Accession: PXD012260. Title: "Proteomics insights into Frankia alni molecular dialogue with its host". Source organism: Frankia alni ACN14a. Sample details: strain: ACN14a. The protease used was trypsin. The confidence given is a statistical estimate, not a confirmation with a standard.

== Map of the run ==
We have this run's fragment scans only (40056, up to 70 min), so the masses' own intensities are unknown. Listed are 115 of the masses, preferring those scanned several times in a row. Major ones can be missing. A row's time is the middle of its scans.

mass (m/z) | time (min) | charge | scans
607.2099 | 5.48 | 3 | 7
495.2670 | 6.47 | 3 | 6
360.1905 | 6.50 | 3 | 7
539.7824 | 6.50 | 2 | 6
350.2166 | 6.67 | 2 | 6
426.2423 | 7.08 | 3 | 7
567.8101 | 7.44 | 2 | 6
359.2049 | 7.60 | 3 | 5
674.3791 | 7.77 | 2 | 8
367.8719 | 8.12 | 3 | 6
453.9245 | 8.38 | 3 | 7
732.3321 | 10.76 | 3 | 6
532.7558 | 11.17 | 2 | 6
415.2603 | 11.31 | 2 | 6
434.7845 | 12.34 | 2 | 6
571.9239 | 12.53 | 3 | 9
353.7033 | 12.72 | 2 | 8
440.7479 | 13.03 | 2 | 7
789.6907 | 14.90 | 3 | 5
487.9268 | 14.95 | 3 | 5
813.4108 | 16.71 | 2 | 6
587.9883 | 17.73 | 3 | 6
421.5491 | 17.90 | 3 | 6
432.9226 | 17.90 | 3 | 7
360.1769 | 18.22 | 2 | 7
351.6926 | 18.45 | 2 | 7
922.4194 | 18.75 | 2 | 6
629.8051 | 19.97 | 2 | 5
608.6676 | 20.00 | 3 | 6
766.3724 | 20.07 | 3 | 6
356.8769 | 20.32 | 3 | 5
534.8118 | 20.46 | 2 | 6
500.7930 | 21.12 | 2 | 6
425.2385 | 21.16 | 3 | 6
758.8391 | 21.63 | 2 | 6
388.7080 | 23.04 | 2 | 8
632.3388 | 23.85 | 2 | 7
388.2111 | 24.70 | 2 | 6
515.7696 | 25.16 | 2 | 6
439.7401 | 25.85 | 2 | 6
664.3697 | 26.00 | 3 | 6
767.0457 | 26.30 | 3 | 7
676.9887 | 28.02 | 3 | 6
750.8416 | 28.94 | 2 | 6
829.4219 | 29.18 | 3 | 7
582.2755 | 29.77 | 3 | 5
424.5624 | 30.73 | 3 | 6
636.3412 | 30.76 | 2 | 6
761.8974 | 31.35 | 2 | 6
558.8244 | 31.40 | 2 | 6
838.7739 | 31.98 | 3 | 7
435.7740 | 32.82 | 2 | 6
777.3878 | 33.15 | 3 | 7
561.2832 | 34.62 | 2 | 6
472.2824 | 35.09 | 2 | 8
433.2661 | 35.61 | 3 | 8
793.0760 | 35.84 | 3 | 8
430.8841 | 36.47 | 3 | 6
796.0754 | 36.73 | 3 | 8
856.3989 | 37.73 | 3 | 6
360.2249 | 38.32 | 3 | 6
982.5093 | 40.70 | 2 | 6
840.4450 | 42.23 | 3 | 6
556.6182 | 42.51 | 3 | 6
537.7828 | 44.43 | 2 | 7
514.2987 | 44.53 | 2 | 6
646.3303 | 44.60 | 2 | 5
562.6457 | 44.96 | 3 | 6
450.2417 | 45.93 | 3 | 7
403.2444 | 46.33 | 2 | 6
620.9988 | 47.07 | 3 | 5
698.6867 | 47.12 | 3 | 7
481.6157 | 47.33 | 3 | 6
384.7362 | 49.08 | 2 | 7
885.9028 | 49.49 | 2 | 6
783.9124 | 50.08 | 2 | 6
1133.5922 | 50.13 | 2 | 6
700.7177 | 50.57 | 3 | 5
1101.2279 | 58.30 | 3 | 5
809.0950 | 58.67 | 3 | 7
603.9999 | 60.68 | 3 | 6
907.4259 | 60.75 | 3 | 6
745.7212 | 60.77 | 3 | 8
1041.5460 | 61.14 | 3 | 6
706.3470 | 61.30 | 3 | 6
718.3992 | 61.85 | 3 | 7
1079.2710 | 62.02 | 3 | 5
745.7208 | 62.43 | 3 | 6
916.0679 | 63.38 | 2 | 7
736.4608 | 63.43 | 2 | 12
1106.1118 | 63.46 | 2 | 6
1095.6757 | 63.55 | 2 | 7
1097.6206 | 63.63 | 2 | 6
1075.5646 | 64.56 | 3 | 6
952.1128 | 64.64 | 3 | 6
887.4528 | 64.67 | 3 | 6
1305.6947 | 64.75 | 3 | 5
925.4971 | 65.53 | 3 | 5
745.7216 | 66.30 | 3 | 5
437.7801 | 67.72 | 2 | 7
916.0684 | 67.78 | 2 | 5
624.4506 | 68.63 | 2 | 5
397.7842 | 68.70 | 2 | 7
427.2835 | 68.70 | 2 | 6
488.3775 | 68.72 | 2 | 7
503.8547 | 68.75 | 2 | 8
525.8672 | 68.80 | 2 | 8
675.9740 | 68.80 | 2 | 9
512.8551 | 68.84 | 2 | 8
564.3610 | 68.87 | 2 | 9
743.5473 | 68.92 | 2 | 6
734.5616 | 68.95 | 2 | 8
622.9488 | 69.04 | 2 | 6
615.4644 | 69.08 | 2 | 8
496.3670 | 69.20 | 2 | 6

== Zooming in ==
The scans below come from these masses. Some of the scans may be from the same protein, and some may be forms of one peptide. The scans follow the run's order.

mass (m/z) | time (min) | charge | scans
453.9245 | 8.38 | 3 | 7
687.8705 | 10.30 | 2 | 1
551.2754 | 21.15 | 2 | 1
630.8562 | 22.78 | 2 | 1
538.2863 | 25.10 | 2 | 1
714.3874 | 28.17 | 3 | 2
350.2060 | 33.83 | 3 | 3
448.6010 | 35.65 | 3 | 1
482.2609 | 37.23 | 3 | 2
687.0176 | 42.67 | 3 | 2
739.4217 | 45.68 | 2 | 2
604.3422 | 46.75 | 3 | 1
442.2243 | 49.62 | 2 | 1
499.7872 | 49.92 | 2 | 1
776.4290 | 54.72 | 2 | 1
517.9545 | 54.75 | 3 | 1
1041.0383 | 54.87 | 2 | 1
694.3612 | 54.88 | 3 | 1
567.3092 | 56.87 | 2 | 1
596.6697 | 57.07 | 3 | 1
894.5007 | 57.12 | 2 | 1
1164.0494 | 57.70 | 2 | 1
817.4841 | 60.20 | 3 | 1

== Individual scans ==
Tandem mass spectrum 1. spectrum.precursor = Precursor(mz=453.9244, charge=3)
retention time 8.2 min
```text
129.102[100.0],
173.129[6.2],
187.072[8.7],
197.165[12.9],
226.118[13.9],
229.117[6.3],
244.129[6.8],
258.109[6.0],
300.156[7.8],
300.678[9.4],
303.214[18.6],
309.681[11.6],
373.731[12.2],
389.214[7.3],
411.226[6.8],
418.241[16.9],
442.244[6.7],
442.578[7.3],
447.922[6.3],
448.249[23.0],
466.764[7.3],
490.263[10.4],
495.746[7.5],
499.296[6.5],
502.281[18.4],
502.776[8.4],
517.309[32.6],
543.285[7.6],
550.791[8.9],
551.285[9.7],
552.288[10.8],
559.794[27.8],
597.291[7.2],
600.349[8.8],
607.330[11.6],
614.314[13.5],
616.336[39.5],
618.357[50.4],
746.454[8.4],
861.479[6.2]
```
Putative peptide: no peptide assigned

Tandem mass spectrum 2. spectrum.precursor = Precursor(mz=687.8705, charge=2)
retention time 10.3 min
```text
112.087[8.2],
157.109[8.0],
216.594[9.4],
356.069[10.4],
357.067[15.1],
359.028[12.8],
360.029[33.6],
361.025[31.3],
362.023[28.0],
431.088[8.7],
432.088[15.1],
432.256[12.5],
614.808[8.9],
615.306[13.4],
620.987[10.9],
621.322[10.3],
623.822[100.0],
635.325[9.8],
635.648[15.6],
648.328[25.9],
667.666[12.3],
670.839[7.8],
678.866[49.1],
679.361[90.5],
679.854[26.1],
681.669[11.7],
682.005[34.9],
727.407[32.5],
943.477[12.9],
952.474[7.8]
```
Putative peptide: RVLAATDTDREK (fair, 70%)
Fragment ions: 112.09 = imm R-NH3, 432.26 = y3+, 614.81 = b11++, 615.31 = b11++ isotope, 648.33 = y5+, 678.87 = precursor-H2O++, 679.36 = precursor-NH3++, 727.41 = b7+, 943.48 = b9+

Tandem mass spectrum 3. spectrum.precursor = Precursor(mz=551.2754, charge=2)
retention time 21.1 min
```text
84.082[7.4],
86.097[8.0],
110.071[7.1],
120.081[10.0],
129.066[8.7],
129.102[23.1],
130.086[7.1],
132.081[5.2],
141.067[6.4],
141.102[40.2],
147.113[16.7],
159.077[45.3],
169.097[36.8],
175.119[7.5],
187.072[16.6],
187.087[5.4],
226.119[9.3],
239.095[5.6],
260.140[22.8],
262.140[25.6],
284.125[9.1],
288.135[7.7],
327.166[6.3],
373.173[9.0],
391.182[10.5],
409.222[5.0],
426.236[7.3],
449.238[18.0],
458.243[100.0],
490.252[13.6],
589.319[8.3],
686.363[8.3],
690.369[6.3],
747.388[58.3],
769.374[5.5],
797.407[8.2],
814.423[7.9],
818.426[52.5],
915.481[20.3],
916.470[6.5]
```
Putative peptide: DAPAGTVVEDK (firm, 99%)
Fragment ions: 84.08 = imm K-NH3, 129.07 = internal AG, 129.10 = y1-H2O+, 130.09 = y1-NH3+, 141.10 = internal AP-CO, 147.11 = y1+, 159.08 = a2+, 169.10 = internal AP, 187.07 = b2+, 226.12 = internal PAG, 262.14 = y2+, 284.13 = b3+, 327.17 = internal PAGT, 373.17 = y3-H2O+, 391.18 = y3+, 426.24 = internal PAGTV, 449.24 = y9-H2O++, 458.24 = y9++, 490.25 = y4+, 589.32 = y5+, 690.37 = y6+, 747.39 = y7+, 818.43 = y8+, 915.48 = y9+

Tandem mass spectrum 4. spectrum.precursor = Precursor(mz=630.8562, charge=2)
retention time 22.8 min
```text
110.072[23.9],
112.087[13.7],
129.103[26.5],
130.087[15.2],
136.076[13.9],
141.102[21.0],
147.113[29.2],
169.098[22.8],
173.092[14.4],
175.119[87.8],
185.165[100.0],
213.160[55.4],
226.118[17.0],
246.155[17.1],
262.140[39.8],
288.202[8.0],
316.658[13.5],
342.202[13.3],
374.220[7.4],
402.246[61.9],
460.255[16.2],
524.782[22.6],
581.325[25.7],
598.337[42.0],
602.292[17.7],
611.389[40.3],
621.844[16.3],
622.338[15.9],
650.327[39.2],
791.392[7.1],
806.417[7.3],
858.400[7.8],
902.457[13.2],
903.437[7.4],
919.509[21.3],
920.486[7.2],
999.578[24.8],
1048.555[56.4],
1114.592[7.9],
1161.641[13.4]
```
Putative peptide: VLELRPPGHDK (firm, 99%)
Fragment ions: 110.07 = imm H, 112.09 = imm R-NH3, 129.10 = y1-H2O+, 130.09 = y1-NH3+, 147.11 = y1+, 185.17 = a2+, 213.16 = b2+, 262.14 = y2+, 316.66 = y6-H2O++, 342.20 = b3+, 460.26 = y8++, 524.78 = y9++, 581.33 = y10++, 611.39 = b5+, 622.34 = precursor-NH3++, 650.33 = y6+, 919.51 = y8+, 999.58 = b9+, 1048.56 = y9+, 1114.59 = b10+, 1161.64 = y10+

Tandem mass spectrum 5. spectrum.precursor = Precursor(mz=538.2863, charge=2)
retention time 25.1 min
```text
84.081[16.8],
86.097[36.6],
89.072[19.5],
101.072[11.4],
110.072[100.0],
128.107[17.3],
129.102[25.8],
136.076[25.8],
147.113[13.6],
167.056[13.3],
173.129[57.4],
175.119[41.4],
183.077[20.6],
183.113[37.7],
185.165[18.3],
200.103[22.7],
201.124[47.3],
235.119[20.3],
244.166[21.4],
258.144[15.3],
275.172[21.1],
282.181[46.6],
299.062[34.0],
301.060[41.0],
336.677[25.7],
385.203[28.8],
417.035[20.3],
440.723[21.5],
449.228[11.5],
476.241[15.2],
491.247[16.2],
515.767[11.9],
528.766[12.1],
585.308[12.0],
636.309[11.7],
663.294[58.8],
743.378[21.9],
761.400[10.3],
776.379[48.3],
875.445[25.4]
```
Putative peptide: VTVLGDTDQK (firm, 99%)
Fragment ions: 84.08 = imm K-NH3, 86.10 = imm L/I, 101.07 = imm Q, 129.10 = y1-H2O+, 147.11 = y1+, 173.13 = a2+, 183.11 = b2-H2O+, 201.12 = b2+, 258.14 = y2-NH3+, 275.17 = y2+, 282.18 = b3-H2O+, 491.25 = y4+, 663.29 = y6+, 776.38 = y7+, 875.45 = y8+

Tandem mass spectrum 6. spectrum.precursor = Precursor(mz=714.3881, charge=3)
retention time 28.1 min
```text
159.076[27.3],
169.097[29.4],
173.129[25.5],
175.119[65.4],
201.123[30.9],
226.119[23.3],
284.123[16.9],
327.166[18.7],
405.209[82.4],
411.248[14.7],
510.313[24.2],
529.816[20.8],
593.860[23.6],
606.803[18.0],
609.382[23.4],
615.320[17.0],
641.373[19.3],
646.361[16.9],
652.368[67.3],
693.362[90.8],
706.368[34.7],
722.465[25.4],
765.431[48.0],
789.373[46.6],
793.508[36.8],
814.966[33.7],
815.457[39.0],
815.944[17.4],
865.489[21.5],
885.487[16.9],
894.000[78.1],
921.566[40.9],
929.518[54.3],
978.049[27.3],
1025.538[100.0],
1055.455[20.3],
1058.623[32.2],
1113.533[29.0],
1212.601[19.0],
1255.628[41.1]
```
Putative peptide: DAPAGTVVEDKHQALVVHVR (firm, 99%)
Fragment ions: 159.08 = a2+, 169.10 = internal AP, 173.13 = internal TV-CO, 175.12 = y1+, 201.12 = internal TV, 226.12 = internal PAG, 284.12 = b3+, 327.17 = internal PAGT, 411.25 = y3+, 510.31 = y4+, 529.82 = y9++, 593.86 = y10++, 609.38 = y5+, 652.37 = y18+++, 693.36 = b8-H2O+, 722.47 = y6+, 765.43 = y13++, 793.51 = y7+, 814.97 = y14++, 865.49 = y15++, 885.49 = y16-NH3++, 894.00 = y16++, 921.57 = y8+, 929.52 = y17++, 978.05 = y18++, 1058.62 = y9+

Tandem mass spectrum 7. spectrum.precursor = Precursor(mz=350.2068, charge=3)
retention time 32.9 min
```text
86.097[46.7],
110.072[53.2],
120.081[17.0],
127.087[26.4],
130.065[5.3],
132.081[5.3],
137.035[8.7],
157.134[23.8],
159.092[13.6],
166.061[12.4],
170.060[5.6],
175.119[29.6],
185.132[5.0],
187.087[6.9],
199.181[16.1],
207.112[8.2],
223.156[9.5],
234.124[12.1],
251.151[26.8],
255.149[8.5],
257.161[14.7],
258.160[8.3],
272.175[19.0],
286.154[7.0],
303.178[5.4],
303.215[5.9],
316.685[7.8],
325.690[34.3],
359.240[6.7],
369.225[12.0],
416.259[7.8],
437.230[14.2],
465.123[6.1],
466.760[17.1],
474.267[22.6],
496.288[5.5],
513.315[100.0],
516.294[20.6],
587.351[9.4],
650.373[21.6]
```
Putative peptide: VWLHPLQR (firm, 99%)
Fragment ions: 86.10 = imm L/I, 110.07 = imm H, 159.09 = imm W, 175.12 = y1+, 223.16 = internal LH-CO, 251.15 = internal LH, 257.16 = y4++, 258.16 = a2+, 286.15 = b2+, 303.18 = y2+, 325.69 = y5++, 416.26 = y3+, 437.23 = internal WLH, 466.76 = y7-NH3++, 496.29 = y4-NH3+, 513.32 = y4+, 650.37 = y5+

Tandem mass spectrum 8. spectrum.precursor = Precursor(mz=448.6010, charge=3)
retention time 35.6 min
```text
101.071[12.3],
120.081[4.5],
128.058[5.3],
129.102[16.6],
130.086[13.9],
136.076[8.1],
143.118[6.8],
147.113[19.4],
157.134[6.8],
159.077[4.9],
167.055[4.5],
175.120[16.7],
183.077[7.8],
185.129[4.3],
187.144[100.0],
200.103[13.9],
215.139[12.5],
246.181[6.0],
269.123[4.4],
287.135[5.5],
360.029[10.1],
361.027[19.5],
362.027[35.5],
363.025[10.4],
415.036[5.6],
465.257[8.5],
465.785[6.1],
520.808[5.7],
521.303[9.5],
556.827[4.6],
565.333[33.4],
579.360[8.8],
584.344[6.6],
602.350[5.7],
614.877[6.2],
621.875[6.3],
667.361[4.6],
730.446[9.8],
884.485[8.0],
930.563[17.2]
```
Putative peptide: TLAQSIKENLVK (firm, 99%)
Fragment ions: 101.07 = imm Q, 129.10 = y1-H2O+, 130.09 = y1-NH3+, 147.11 = y1+, 157.13 = internal LA-CO, 185.13 = internal LA, 187.14 = a2+, 200.10 = internal AQ, 215.14 = b2+, 246.18 = y2+, 269.12 = internal AQS-H2O, 287.14 = internal AQS, 465.79 = y8++, 520.81 = y9-H2O++, 521.30 = y9-NH3++, 565.33 = y10++, 584.34 = y5-H2O+, 602.35 = y5+, 621.88 = y11++, 730.45 = y6+, 930.56 = y8+

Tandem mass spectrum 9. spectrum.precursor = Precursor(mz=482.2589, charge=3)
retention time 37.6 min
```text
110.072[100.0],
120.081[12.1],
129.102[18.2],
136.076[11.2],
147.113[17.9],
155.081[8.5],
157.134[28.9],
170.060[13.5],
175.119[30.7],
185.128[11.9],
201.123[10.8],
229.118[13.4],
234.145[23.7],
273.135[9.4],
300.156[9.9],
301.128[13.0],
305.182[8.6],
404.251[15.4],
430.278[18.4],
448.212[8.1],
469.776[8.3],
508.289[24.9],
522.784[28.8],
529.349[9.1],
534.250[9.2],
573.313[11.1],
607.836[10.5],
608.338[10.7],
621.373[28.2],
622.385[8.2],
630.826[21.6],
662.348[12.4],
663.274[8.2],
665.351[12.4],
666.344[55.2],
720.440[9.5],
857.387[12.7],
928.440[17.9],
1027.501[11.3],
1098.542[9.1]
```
Putative peptide: IADEDRLLDVASK (firm, 99%)
Fragment ions: 129.10 = y1-H2O+, 147.11 = y1+, 157.13 = a2+, 185.13 = b2+, 234.15 = y2+, 300.16 = b3+, 305.18 = y3+, 404.25 = y4+, 573.31 = y10++, 630.83 = y11++, 666.34 = y12++

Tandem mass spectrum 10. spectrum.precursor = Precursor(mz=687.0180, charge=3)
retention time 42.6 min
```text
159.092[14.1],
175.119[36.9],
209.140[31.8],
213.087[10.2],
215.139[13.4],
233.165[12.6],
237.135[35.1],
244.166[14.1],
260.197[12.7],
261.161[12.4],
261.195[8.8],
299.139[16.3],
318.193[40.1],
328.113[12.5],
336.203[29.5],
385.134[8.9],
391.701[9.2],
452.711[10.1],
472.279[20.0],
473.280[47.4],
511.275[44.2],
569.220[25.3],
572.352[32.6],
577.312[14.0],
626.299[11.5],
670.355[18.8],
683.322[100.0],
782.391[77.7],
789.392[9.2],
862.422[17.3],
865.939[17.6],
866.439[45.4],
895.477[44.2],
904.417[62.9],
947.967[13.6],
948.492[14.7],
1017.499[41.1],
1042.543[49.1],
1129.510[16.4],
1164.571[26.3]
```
Putative peptide: HVVPSGPDDIFLVGDAHQR (firm, 99%)
Fragment ions: 175.12 = y1+, 209.14 = a2+, 213.09 = internal PD, 233.17 = internal IF-CO, 237.14 = b2+, 261.16 = internal IF, 318.19 = b3-H2O+, 328.11 = internal PDD, 336.20 = b3+, 385.13 = internal GPDD, 391.70 = y7++, 452.71 = b9++, 511.28 = y4+, 569.22 = internal PSGPDD, 577.31 = b6+, 626.30 = y5+, 683.32 = y6+, 782.39 = y7+, 789.39 = b8+, 862.42 = y16++, 895.48 = y8+, 904.42 = b9+, 1017.50 = b10+, 1042.54 = y9+, 1164.57 = b11+

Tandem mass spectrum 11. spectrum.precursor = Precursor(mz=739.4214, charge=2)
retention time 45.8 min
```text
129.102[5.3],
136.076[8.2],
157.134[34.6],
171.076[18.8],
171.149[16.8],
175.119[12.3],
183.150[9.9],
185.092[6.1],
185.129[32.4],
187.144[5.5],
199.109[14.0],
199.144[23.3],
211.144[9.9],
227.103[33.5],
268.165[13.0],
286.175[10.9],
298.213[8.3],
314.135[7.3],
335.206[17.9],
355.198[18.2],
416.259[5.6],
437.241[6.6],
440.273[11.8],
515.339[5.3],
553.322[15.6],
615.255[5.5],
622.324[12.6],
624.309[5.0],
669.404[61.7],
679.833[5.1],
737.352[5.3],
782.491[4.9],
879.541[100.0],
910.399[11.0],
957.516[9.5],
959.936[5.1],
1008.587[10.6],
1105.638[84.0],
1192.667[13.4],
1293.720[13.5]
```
Putative peptide: AITSPEPLPGVAAVR (firm, 99%)
Fragment ions: 157.13 = a2+, 175.12 = y1+, 183.15 = internal PL-CO, 185.09 = internal SP, 185.13 = b2+, 199.11 = internal PE-CO, 211.14 = internal PL, 227.10 = internal PE, 268.17 = b3-H2O+, 286.18 = b3+, 314.14 = internal SPE, 335.21 = y7++, 355.20 = b4-H2O+, 416.26 = y4+, 437.24 = internal PEPL, 440.27 = y9++, 553.32 = y11++, 669.40 = y7+, 782.49 = y8+, 879.54 = y9+, 1008.59 = y10+, 1105.64 = y11+, 1192.67 = y12+, 1293.72 = y13+

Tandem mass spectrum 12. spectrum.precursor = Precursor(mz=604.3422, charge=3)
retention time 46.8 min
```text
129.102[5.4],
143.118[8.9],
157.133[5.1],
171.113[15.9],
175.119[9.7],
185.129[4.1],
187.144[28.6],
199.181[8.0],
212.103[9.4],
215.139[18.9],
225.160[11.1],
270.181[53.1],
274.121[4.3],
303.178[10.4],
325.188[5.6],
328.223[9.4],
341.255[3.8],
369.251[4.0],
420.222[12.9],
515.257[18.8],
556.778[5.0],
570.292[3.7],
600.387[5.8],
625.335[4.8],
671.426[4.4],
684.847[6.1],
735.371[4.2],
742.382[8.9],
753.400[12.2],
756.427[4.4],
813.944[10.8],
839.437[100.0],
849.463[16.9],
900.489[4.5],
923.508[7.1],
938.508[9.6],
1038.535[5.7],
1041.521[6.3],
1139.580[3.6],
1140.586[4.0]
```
Relative to scan 9, this peptide measures about 366.25 Da heavier. Shared peaks include scan 9's b2+. Moved by the same mass, divided by the ion's charge: that scan's y2+ to 600.39 (y5+ here), y3+ to 671.43 (y6+ here), y10++ to 756.43 (y13++ here), y11++ to 813.94 (y14++ here), y12++ to 849.46 (y15++ here).
Putative peptide: IADEDRLLDVASKLPR (good, 90%)
Fragment ions: 157.13 = a2+, 175.12 = y1+, 185.13 = b2+, 600.39 = y5+, 671.43 = y6+, 756.43 = y13++, 813.94 = y14++, 849.46 = y15++, 1041.52 = b9+, 1140.59 = b10+
Likely co-fragmented peptide: TILITGATDGLGAHLAER (3+), giving 215.14 = b2+, 328.22 = b3+, 753.40 = y7+, 923.51 = y9+, 1038.54 = y10+, 1139.58 = y11+

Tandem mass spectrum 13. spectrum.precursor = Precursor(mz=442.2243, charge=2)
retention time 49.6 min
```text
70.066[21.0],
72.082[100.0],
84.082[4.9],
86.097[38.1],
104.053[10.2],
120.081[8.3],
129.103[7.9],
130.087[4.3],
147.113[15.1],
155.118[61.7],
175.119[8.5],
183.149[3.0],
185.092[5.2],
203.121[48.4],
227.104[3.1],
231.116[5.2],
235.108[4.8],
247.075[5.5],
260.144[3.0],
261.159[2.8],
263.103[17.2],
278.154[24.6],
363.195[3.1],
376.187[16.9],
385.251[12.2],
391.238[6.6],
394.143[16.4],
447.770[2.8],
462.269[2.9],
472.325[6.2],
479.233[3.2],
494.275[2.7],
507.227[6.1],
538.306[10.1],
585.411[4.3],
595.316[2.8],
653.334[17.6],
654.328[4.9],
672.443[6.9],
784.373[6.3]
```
Putative peptide: VMDFLMK (firm, 99%)
Fragment ions: 72.08 = imm V, 84.08 = imm K-NH3, 86.10 = imm L/I, 104.05 = imm M, 120.08 = imm F, 129.10 = y1-H2O+, 130.09 = y1-NH3+, 147.11 = y1+, 203.12 = a2+, 231.12 = b2+, 235.11 = internal DF-CO, 247.08 = internal MD, 260.14 = y2-H2O+, 261.16 = internal FL, 263.10 = internal DF, 278.15 = y2+, 376.19 = internal DFL, 391.24 = y3+, 394.14 = internal MDF, 507.23 = internal MDFL, 538.31 = y4+, 653.33 = y5+, 784.37 = y6+

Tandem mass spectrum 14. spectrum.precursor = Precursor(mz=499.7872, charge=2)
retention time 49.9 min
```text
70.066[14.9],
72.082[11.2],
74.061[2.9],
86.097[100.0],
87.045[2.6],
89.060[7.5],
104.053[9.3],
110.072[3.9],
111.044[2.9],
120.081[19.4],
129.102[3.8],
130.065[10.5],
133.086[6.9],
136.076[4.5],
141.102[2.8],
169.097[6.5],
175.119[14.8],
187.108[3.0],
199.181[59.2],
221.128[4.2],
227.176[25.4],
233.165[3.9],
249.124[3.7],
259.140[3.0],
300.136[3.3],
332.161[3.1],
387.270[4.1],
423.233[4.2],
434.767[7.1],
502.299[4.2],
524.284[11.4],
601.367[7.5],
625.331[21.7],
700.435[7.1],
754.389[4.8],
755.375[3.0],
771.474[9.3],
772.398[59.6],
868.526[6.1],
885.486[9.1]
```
Putative peptide: ILFTTFTR (firm, 99%)
Fragment ions: 74.06 = imm T, 86.10 = imm L/I, 120.08 = imm F, 175.12 = y1+, 199.18 = a2+, 221.13 = internal FT-CO, 227.18 = b2+, 249.12 = internal FT, 259.14 = y2-NH3+, 423.23 = y3+, 524.28 = y4+, 625.33 = y5+, 754.39 = y6-H2O+, 755.38 = y6-NH3+, 772.40 = y6+, 885.49 = y7+
Likely co-fragmented peptide: MPAVVDLVR (2+), giving 300.14 = b3+, 387.27 = y3+, 502.30 = y4+, 601.37 = y5+, 700.44 = y6+, 771.47 = y7+, 868.53 = y8+

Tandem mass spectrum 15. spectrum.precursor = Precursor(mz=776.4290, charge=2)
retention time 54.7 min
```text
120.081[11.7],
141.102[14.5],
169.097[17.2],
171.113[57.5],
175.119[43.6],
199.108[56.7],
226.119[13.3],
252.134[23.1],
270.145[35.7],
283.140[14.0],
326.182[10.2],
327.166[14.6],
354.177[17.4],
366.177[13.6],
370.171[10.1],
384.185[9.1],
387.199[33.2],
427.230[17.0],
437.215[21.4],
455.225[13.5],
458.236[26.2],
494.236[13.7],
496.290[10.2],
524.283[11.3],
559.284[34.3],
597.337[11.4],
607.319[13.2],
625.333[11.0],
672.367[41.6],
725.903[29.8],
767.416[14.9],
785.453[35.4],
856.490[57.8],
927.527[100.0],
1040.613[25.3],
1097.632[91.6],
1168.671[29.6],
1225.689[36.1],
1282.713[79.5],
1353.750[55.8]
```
Putative peptide: TPAGGAGLAALLTAPDR (firm, 99%)
Fragment ions: 141.10 = internal PA-CO, 169.10 = internal PA, 171.11 = a2+, 175.12 = y1+, 199.11 = b2+, 226.12 = internal PAG, 252.13 = b3-H2O+, 270.15 = b3+, 283.14 = internal PAGG, 327.17 = b4+, 354.18 = internal PAGGA, 366.18 = b5-H2O+, 370.17 = y3-NH3+, 384.19 = b5+, 387.20 = y3+, 427.23 = a6+, 437.22 = b6-H2O+, 455.23 = b6+, 458.24 = y4+, 494.24 = b7-H2O+, 559.28 = y5+, 597.34 = a8+, 607.32 = b8-H2O+, 625.33 = b8+, 672.37 = y6+, 725.90 = y16++, 785.45 = y7+, 856.49 = y8+, 927.53 = y9+, 1040.61 = y10+, 1097.63 = y11+, 1168.67 = y12+, 1225.69 = y13+, 1282.71 = y14+, 1353.75 = y15+

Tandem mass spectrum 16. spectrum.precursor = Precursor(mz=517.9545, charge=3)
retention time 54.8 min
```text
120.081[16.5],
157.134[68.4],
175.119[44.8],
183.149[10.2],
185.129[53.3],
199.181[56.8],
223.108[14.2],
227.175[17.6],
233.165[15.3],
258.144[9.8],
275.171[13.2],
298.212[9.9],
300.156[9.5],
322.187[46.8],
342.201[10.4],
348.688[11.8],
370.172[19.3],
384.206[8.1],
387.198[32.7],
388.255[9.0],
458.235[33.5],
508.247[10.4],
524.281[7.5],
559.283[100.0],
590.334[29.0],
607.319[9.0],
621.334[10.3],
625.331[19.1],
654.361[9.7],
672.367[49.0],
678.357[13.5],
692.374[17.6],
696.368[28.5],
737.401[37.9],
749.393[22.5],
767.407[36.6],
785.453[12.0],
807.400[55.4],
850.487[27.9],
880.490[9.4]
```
The same neutral mass as scan 15, in a different charge state and at about the same time. The peaks in common include scan 15's b8+, y1+, y3+, y4+, y5+, y6+ and y7+.
Putative peptide: TPAGGAGLAALLTAPDR (firm, 99%)
Fragment ions: 157.13 = internal LA-CO, 175.12 = y1+, 185.13 = internal LA, 298.21 = internal ALL, 370.17 = y3-NH3+, 387.20 = y3+, 458.24 = y4+, 559.28 = y5+, 607.32 = b8-H2O+, 625.33 = b8+, 654.36 = y6-H2O+, 672.37 = y6+, 678.36 = b9-H2O+, 696.37 = b9+, 749.39 = b10-H2O+, 767.41 = b10+, 785.45 = y7+, 880.49 = b11+
Likely co-fragmented peptide: LLDALADFR (2+), giving 227.18 = b2+, 322.19 = y2+, 342.20 = b3+, 621.33 = y5+, 692.37 = y6+, 807.40 = y7+

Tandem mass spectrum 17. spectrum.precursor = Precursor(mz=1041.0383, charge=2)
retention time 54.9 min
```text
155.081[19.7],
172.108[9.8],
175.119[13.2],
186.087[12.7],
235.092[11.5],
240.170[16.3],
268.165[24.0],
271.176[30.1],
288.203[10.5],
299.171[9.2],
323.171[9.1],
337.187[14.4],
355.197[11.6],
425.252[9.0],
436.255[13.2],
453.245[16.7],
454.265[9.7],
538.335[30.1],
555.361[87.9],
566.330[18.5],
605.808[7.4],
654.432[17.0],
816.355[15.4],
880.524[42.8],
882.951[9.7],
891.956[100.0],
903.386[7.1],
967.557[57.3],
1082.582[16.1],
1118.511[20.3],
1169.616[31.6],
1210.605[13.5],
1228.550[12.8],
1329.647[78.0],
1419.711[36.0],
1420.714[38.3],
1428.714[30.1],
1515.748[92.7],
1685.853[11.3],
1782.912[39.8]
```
Putative peptide: AGGLPGISVC[Carbamidomethyl]SDSPEVPAVLR (firm, 99%)
Fragment ions: 155.08 = internal PG, 175.12 = y1+, 186.09 = b3+, 268.17 = internal GLP, 271.18 = y2-NH3+, 288.20 = y2+, 299.17 = b4+, 355.20 = internal PGIS, 425.25 = a6+, 453.25 = b6+, 454.27 = internal PGISV, 538.34 = y5-NH3+, 555.36 = y5+, 566.33 = b7+, 654.43 = y6+, 880.52 = y8+, 882.95 = y17-H2O++, 891.96 = y17++, 967.56 = y9+, 1082.58 = y10+, 1169.62 = y11+, 1329.65 = y12+, 1428.71 = y13+, 1515.75 = y14+, 1685.85 = y16+, 1782.91 = y17+

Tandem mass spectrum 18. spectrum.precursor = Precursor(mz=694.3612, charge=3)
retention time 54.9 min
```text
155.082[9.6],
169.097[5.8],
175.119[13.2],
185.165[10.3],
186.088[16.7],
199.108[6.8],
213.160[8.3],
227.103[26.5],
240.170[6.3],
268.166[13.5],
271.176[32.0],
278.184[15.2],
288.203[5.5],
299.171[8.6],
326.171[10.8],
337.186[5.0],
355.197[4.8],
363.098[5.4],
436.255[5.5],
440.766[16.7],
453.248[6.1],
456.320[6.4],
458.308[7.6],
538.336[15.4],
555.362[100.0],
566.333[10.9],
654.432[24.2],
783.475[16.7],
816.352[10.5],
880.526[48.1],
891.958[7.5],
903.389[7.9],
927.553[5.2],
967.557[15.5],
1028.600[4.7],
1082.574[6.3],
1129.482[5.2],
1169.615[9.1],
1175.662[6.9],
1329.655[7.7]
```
Same neutral mass as scan 17, at another charge and at about the same time. Recurring here: scan 17's y5+, y6+, y8+, y9+, y10+, y11+, y12+ and y17++.
Putative peptide: AGGLPGISVC[Carbamidomethyl]SDSPEVPAVLR (firm, 99%)
Fragment ions: 155.08 = internal PG, 169.10 = internal PA, 175.12 = y1+, 186.09 = b3+, 199.11 = internal PE-CO, 227.10 = internal PE, 268.17 = internal GLP, 271.18 = y2-NH3+, 278.18 = y5++, 288.20 = y2+, 299.17 = b4+, 326.17 = internal PEV, 355.20 = internal PGIS, 363.10 = internal C[Carbamidomethyl]SD, 440.77 = y8++, 453.25 = b6+, 458.31 = y4+, 538.34 = y5-NH3+, 555.36 = y5+, 566.33 = b7+, 654.43 = y6+, 783.48 = y7+, 880.53 = y8+, 891.96 = y17++, 967.56 = y9+, 1082.57 = y10+, 1169.62 = y11+, 1329.66 = y12+
Likely co-fragmented peptide: VLFTSAELAPIVK (2+), giving 213.16 = b2+, 456.32 = y4+, 927.55 = y9+, 1028.60 = y10+, 1175.66 = y11+

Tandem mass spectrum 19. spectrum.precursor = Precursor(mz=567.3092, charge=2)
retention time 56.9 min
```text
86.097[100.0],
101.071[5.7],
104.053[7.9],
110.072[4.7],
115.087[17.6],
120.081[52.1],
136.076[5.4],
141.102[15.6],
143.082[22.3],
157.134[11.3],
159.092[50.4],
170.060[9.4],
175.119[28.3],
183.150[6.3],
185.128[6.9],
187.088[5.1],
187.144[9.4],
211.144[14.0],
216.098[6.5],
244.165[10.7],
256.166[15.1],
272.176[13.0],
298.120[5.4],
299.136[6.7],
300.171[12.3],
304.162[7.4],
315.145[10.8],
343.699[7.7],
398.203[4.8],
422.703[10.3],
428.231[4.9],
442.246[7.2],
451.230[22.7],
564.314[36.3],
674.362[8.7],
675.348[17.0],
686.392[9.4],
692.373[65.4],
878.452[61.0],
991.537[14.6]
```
Putative peptide: AALWQIFER (firm, 99%)
Fragment ions: 86.10 = imm L/I, 101.07 = imm Q, 115.09 = a2+, 120.08 = imm F, 143.08 = b2+, 157.13 = internal AL-CO, 159.09 = imm W, 175.12 = y1+, 185.13 = internal AL, 256.17 = b3+, 272.18 = internal LW-CO, 300.17 = internal LW, 304.16 = y2+, 315.15 = internal WQ, 428.23 = internal LWQ, 442.25 = b4+, 451.23 = y3+, 564.31 = y4+, 674.36 = y5-H2O+, 675.35 = y5-NH3+, 692.37 = y5+, 878.45 = y6+, 991.54 = y7+

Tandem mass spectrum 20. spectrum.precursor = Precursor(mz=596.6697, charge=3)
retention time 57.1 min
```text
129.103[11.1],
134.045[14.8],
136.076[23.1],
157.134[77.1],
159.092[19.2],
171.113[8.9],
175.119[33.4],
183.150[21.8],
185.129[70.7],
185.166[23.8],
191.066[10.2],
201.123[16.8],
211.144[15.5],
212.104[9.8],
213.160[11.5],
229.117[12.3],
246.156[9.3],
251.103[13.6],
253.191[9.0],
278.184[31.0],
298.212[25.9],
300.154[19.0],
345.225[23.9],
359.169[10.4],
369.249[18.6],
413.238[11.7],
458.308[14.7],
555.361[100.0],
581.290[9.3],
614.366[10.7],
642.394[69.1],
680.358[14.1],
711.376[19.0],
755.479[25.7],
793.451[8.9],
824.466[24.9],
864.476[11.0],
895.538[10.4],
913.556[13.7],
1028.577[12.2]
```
Putative peptide: ALIALDYDGTLSPIVAR (firm, 99%)
Fragment ions: 136.08 = imm Y, 157.13 = a2+, 171.11 = internal VA, 175.12 = y1+, 183.15 = internal PI-CO, 185.13 = b2+, 185.17 = internal IV-CO, 201.12 = internal LS, 211.14 = internal PI, 213.16 = internal IV, 229.12 = internal LD, 246.16 = y2+, 278.18 = y5++, 298.21 = b3+, 300.15 = internal ALD, 345.23 = y3+, 369.25 = b4+, 413.24 = internal IALD, 458.31 = y4+, 555.36 = y5+, 642.39 = y6+, 755.48 = y7+, 895.54 = y9-H2O+, 1028.58 = y10+

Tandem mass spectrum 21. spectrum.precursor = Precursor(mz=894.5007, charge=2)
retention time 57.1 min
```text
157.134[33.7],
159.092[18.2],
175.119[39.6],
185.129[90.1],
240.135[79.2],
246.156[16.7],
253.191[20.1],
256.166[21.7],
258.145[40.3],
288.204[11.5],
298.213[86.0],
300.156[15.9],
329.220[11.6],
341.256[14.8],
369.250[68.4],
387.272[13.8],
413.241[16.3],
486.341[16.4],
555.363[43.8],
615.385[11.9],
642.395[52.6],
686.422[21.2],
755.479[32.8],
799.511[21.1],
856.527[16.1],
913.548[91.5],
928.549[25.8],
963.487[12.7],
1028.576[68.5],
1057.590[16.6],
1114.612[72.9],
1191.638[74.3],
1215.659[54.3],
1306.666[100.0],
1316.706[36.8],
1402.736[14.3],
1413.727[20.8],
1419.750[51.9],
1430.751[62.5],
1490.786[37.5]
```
Same neutral mass as scan 20, in a different charge state and at about the same time. Recurring here: scan 20's b3+, b4+, y1+, y2+, y5+, y6+, y7+ and y10+.
Putative peptide: ALIALDYDGTLSPIVAR (firm, 99%)
Fragment ions: 157.13 = a2+, 175.12 = y1+, 185.13 = b2+, 246.16 = y2+, 298.21 = b3+, 300.16 = internal ALD, 341.26 = a4+, 369.25 = b4+, 413.24 = internal IALD, 555.36 = y5+, 642.40 = y6+, 755.48 = y7+, 856.53 = y8+, 913.55 = y9+, 1028.58 = y10+, 1191.64 = y11+, 1306.67 = y12+, 1402.74 = y13-NH3+, 1419.75 = y13+, 1490.79 = y14+

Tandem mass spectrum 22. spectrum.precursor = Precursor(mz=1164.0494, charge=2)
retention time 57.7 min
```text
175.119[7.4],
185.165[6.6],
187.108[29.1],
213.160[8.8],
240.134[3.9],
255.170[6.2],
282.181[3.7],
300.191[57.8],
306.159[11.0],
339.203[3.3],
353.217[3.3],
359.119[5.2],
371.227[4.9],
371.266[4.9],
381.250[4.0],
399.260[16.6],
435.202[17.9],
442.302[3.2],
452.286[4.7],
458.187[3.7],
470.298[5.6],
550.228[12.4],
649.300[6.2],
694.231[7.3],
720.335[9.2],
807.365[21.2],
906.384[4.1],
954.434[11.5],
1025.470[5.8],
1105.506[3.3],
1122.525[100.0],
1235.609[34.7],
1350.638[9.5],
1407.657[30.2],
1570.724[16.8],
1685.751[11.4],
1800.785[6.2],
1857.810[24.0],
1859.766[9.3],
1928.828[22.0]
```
Putative peptide: SVLVAGDDYGDLPAFSAVDEMR (firm, 99%)
Fragment ions: 175.12 = y1+, 185.17 = internal VL-CO, 187.11 = b2+, 213.16 = internal VL, 282.18 = b3-H2O+, 300.19 = b3+, 306.16 = y2+, 359.12 = internal AGDD, 371.27 = a4+, 381.25 = b4-H2O+, 399.26 = b4+, 435.20 = y3+, 442.30 = a5+, 452.29 = b5-H2O+, 470.30 = b5+, 550.23 = y4+, 649.30 = y5+, 720.34 = y6+, 807.37 = y7+, 954.43 = y8+, 1025.47 = y9+, 1105.51 = y10-NH3+, 1122.53 = y10+, 1235.61 = y11+, 1350.64 = y12+, 1407.66 = y13+, 1570.72 = y14+, 1685.75 = y15+, 1800.79 = y16+, 1857.81 = y17+, 1928.83 = y18+

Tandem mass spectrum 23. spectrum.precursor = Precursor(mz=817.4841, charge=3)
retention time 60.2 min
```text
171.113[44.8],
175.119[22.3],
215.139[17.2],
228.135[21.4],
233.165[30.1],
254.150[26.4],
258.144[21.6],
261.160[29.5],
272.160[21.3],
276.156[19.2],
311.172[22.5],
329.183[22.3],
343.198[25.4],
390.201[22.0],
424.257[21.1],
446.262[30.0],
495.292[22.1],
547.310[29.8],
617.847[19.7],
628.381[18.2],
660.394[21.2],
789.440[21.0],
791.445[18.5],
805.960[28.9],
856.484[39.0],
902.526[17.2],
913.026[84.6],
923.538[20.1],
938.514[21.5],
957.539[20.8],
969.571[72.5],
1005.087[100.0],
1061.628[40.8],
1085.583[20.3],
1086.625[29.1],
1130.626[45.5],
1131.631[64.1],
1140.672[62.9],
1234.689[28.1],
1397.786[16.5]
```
Putative peptide: AVGTLAIITGRPVDALLELTGLEK (good, 90%)
Fragment ions: 171.11 = b2+, 215.14 = internal TL, 228.14 = b3+, 254.15 = internal GTL-H2O, 258.14 = y2-H2O+, 272.16 = internal GTL, 276.16 = y2+, 311.17 = b4-H2O+, 329.18 = b4+, 343.20 = internal GTLA, 424.26 = b5-H2O+, 446.26 = y4+, 495.29 = b6-H2O+, 547.31 = y5+, 660.39 = y6+, 789.44 = y7+, 805.96 = y15++, 856.48 = y16++, 902.53 = y8+, 913.03 = y17++, 969.57 = y18++, 1005.09 = y19++, 1061.63 = y20++, 1140.67 = y22++, 1397.79 = y13+

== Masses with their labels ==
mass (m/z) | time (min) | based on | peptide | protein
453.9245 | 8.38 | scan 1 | not assigned | -
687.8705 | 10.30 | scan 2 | RVLAATDTDREK (uncertain) | DNA 3'-5' helicase (Q0RC75), if the peptide is right
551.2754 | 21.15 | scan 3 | DAPAGTVVEDK | otsB
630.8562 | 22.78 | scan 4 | VLELRPPGHDK | otsB
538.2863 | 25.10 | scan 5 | VTVLGDTDQK | DNA 3'-5' helicase (Q0RC75)
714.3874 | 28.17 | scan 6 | DAPAGTVVEDKHQALVVHVR | otsB
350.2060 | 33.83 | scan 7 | VWLHPLQR | DNA 3'-5' helicase (Q0RC75)
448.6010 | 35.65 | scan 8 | TLAQSIKENLVK | DNA 3'-5' helicase (Q0RC75)
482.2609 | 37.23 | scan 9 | IADEDRLLDVASK | DNA 3'-5' helicase (Q0RC75)
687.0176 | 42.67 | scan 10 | HVVPSGPDDIFLVGDAHQR | DNA 3'-5' helicase (Q0RC75)
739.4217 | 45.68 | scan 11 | AITSPEPLPGVAAVR | otsB
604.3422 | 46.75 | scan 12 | IADEDRLLDVASKLPR | DNA 3'-5' helicase (Q0RC75)
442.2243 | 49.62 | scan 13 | VMDFLMK | DNA 3'-5' helicase (Q0RC75)
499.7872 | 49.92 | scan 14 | ILFTTFTR | DNA 3'-5' helicase (Q0RC75)
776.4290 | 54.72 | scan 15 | TPAGGAGLAALLTAPDR | otsB
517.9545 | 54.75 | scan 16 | TPAGGAGLAALLTAPDR | otsB
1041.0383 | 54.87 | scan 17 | AGGLPGISVC[Carbamidomethyl]SDSPEVPAVLR | otsB
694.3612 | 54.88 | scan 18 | AGGLPGISVC[Carbamidomethyl]SDSPEVPAVLR | otsB
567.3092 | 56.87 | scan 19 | AALWQIFER | DNA 3'-5' helicase (Q0RC75)
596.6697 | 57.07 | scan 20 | ALIALDYDGTLSPIVAR | otsB
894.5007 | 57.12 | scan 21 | ALIALDYDGTLSPIVAR | otsB
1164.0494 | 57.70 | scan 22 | SVLVAGDDYGDLPAFSAVDEMR | otsB
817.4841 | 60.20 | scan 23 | AVGTLAIITGRPVDALLELTGLEK | otsB

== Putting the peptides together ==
- Scans 3, 4, 6, 11, 15, 16, 17, 18, 20, 21, 22 and 23: 9 peptides of Trehalose 6-phosphate phosphatase (otsB, Q0RB68). These scans cover residues 14-47, 67-90, 114-128, 137-156, 189-199 and 214-256 of its 282 residues.
- Scans 5, 7, 8, 9, 10, 12, 13, 14 and 19: 9 peptides of DNA 3'-5' helicase (FRAAL6329, Q0RC75). These scans cover residues 26-32, 158-173, 245-252, 294-313, 349-358, 423-431 and 482-500 of its 719 residues. Scan 2 may belong here too.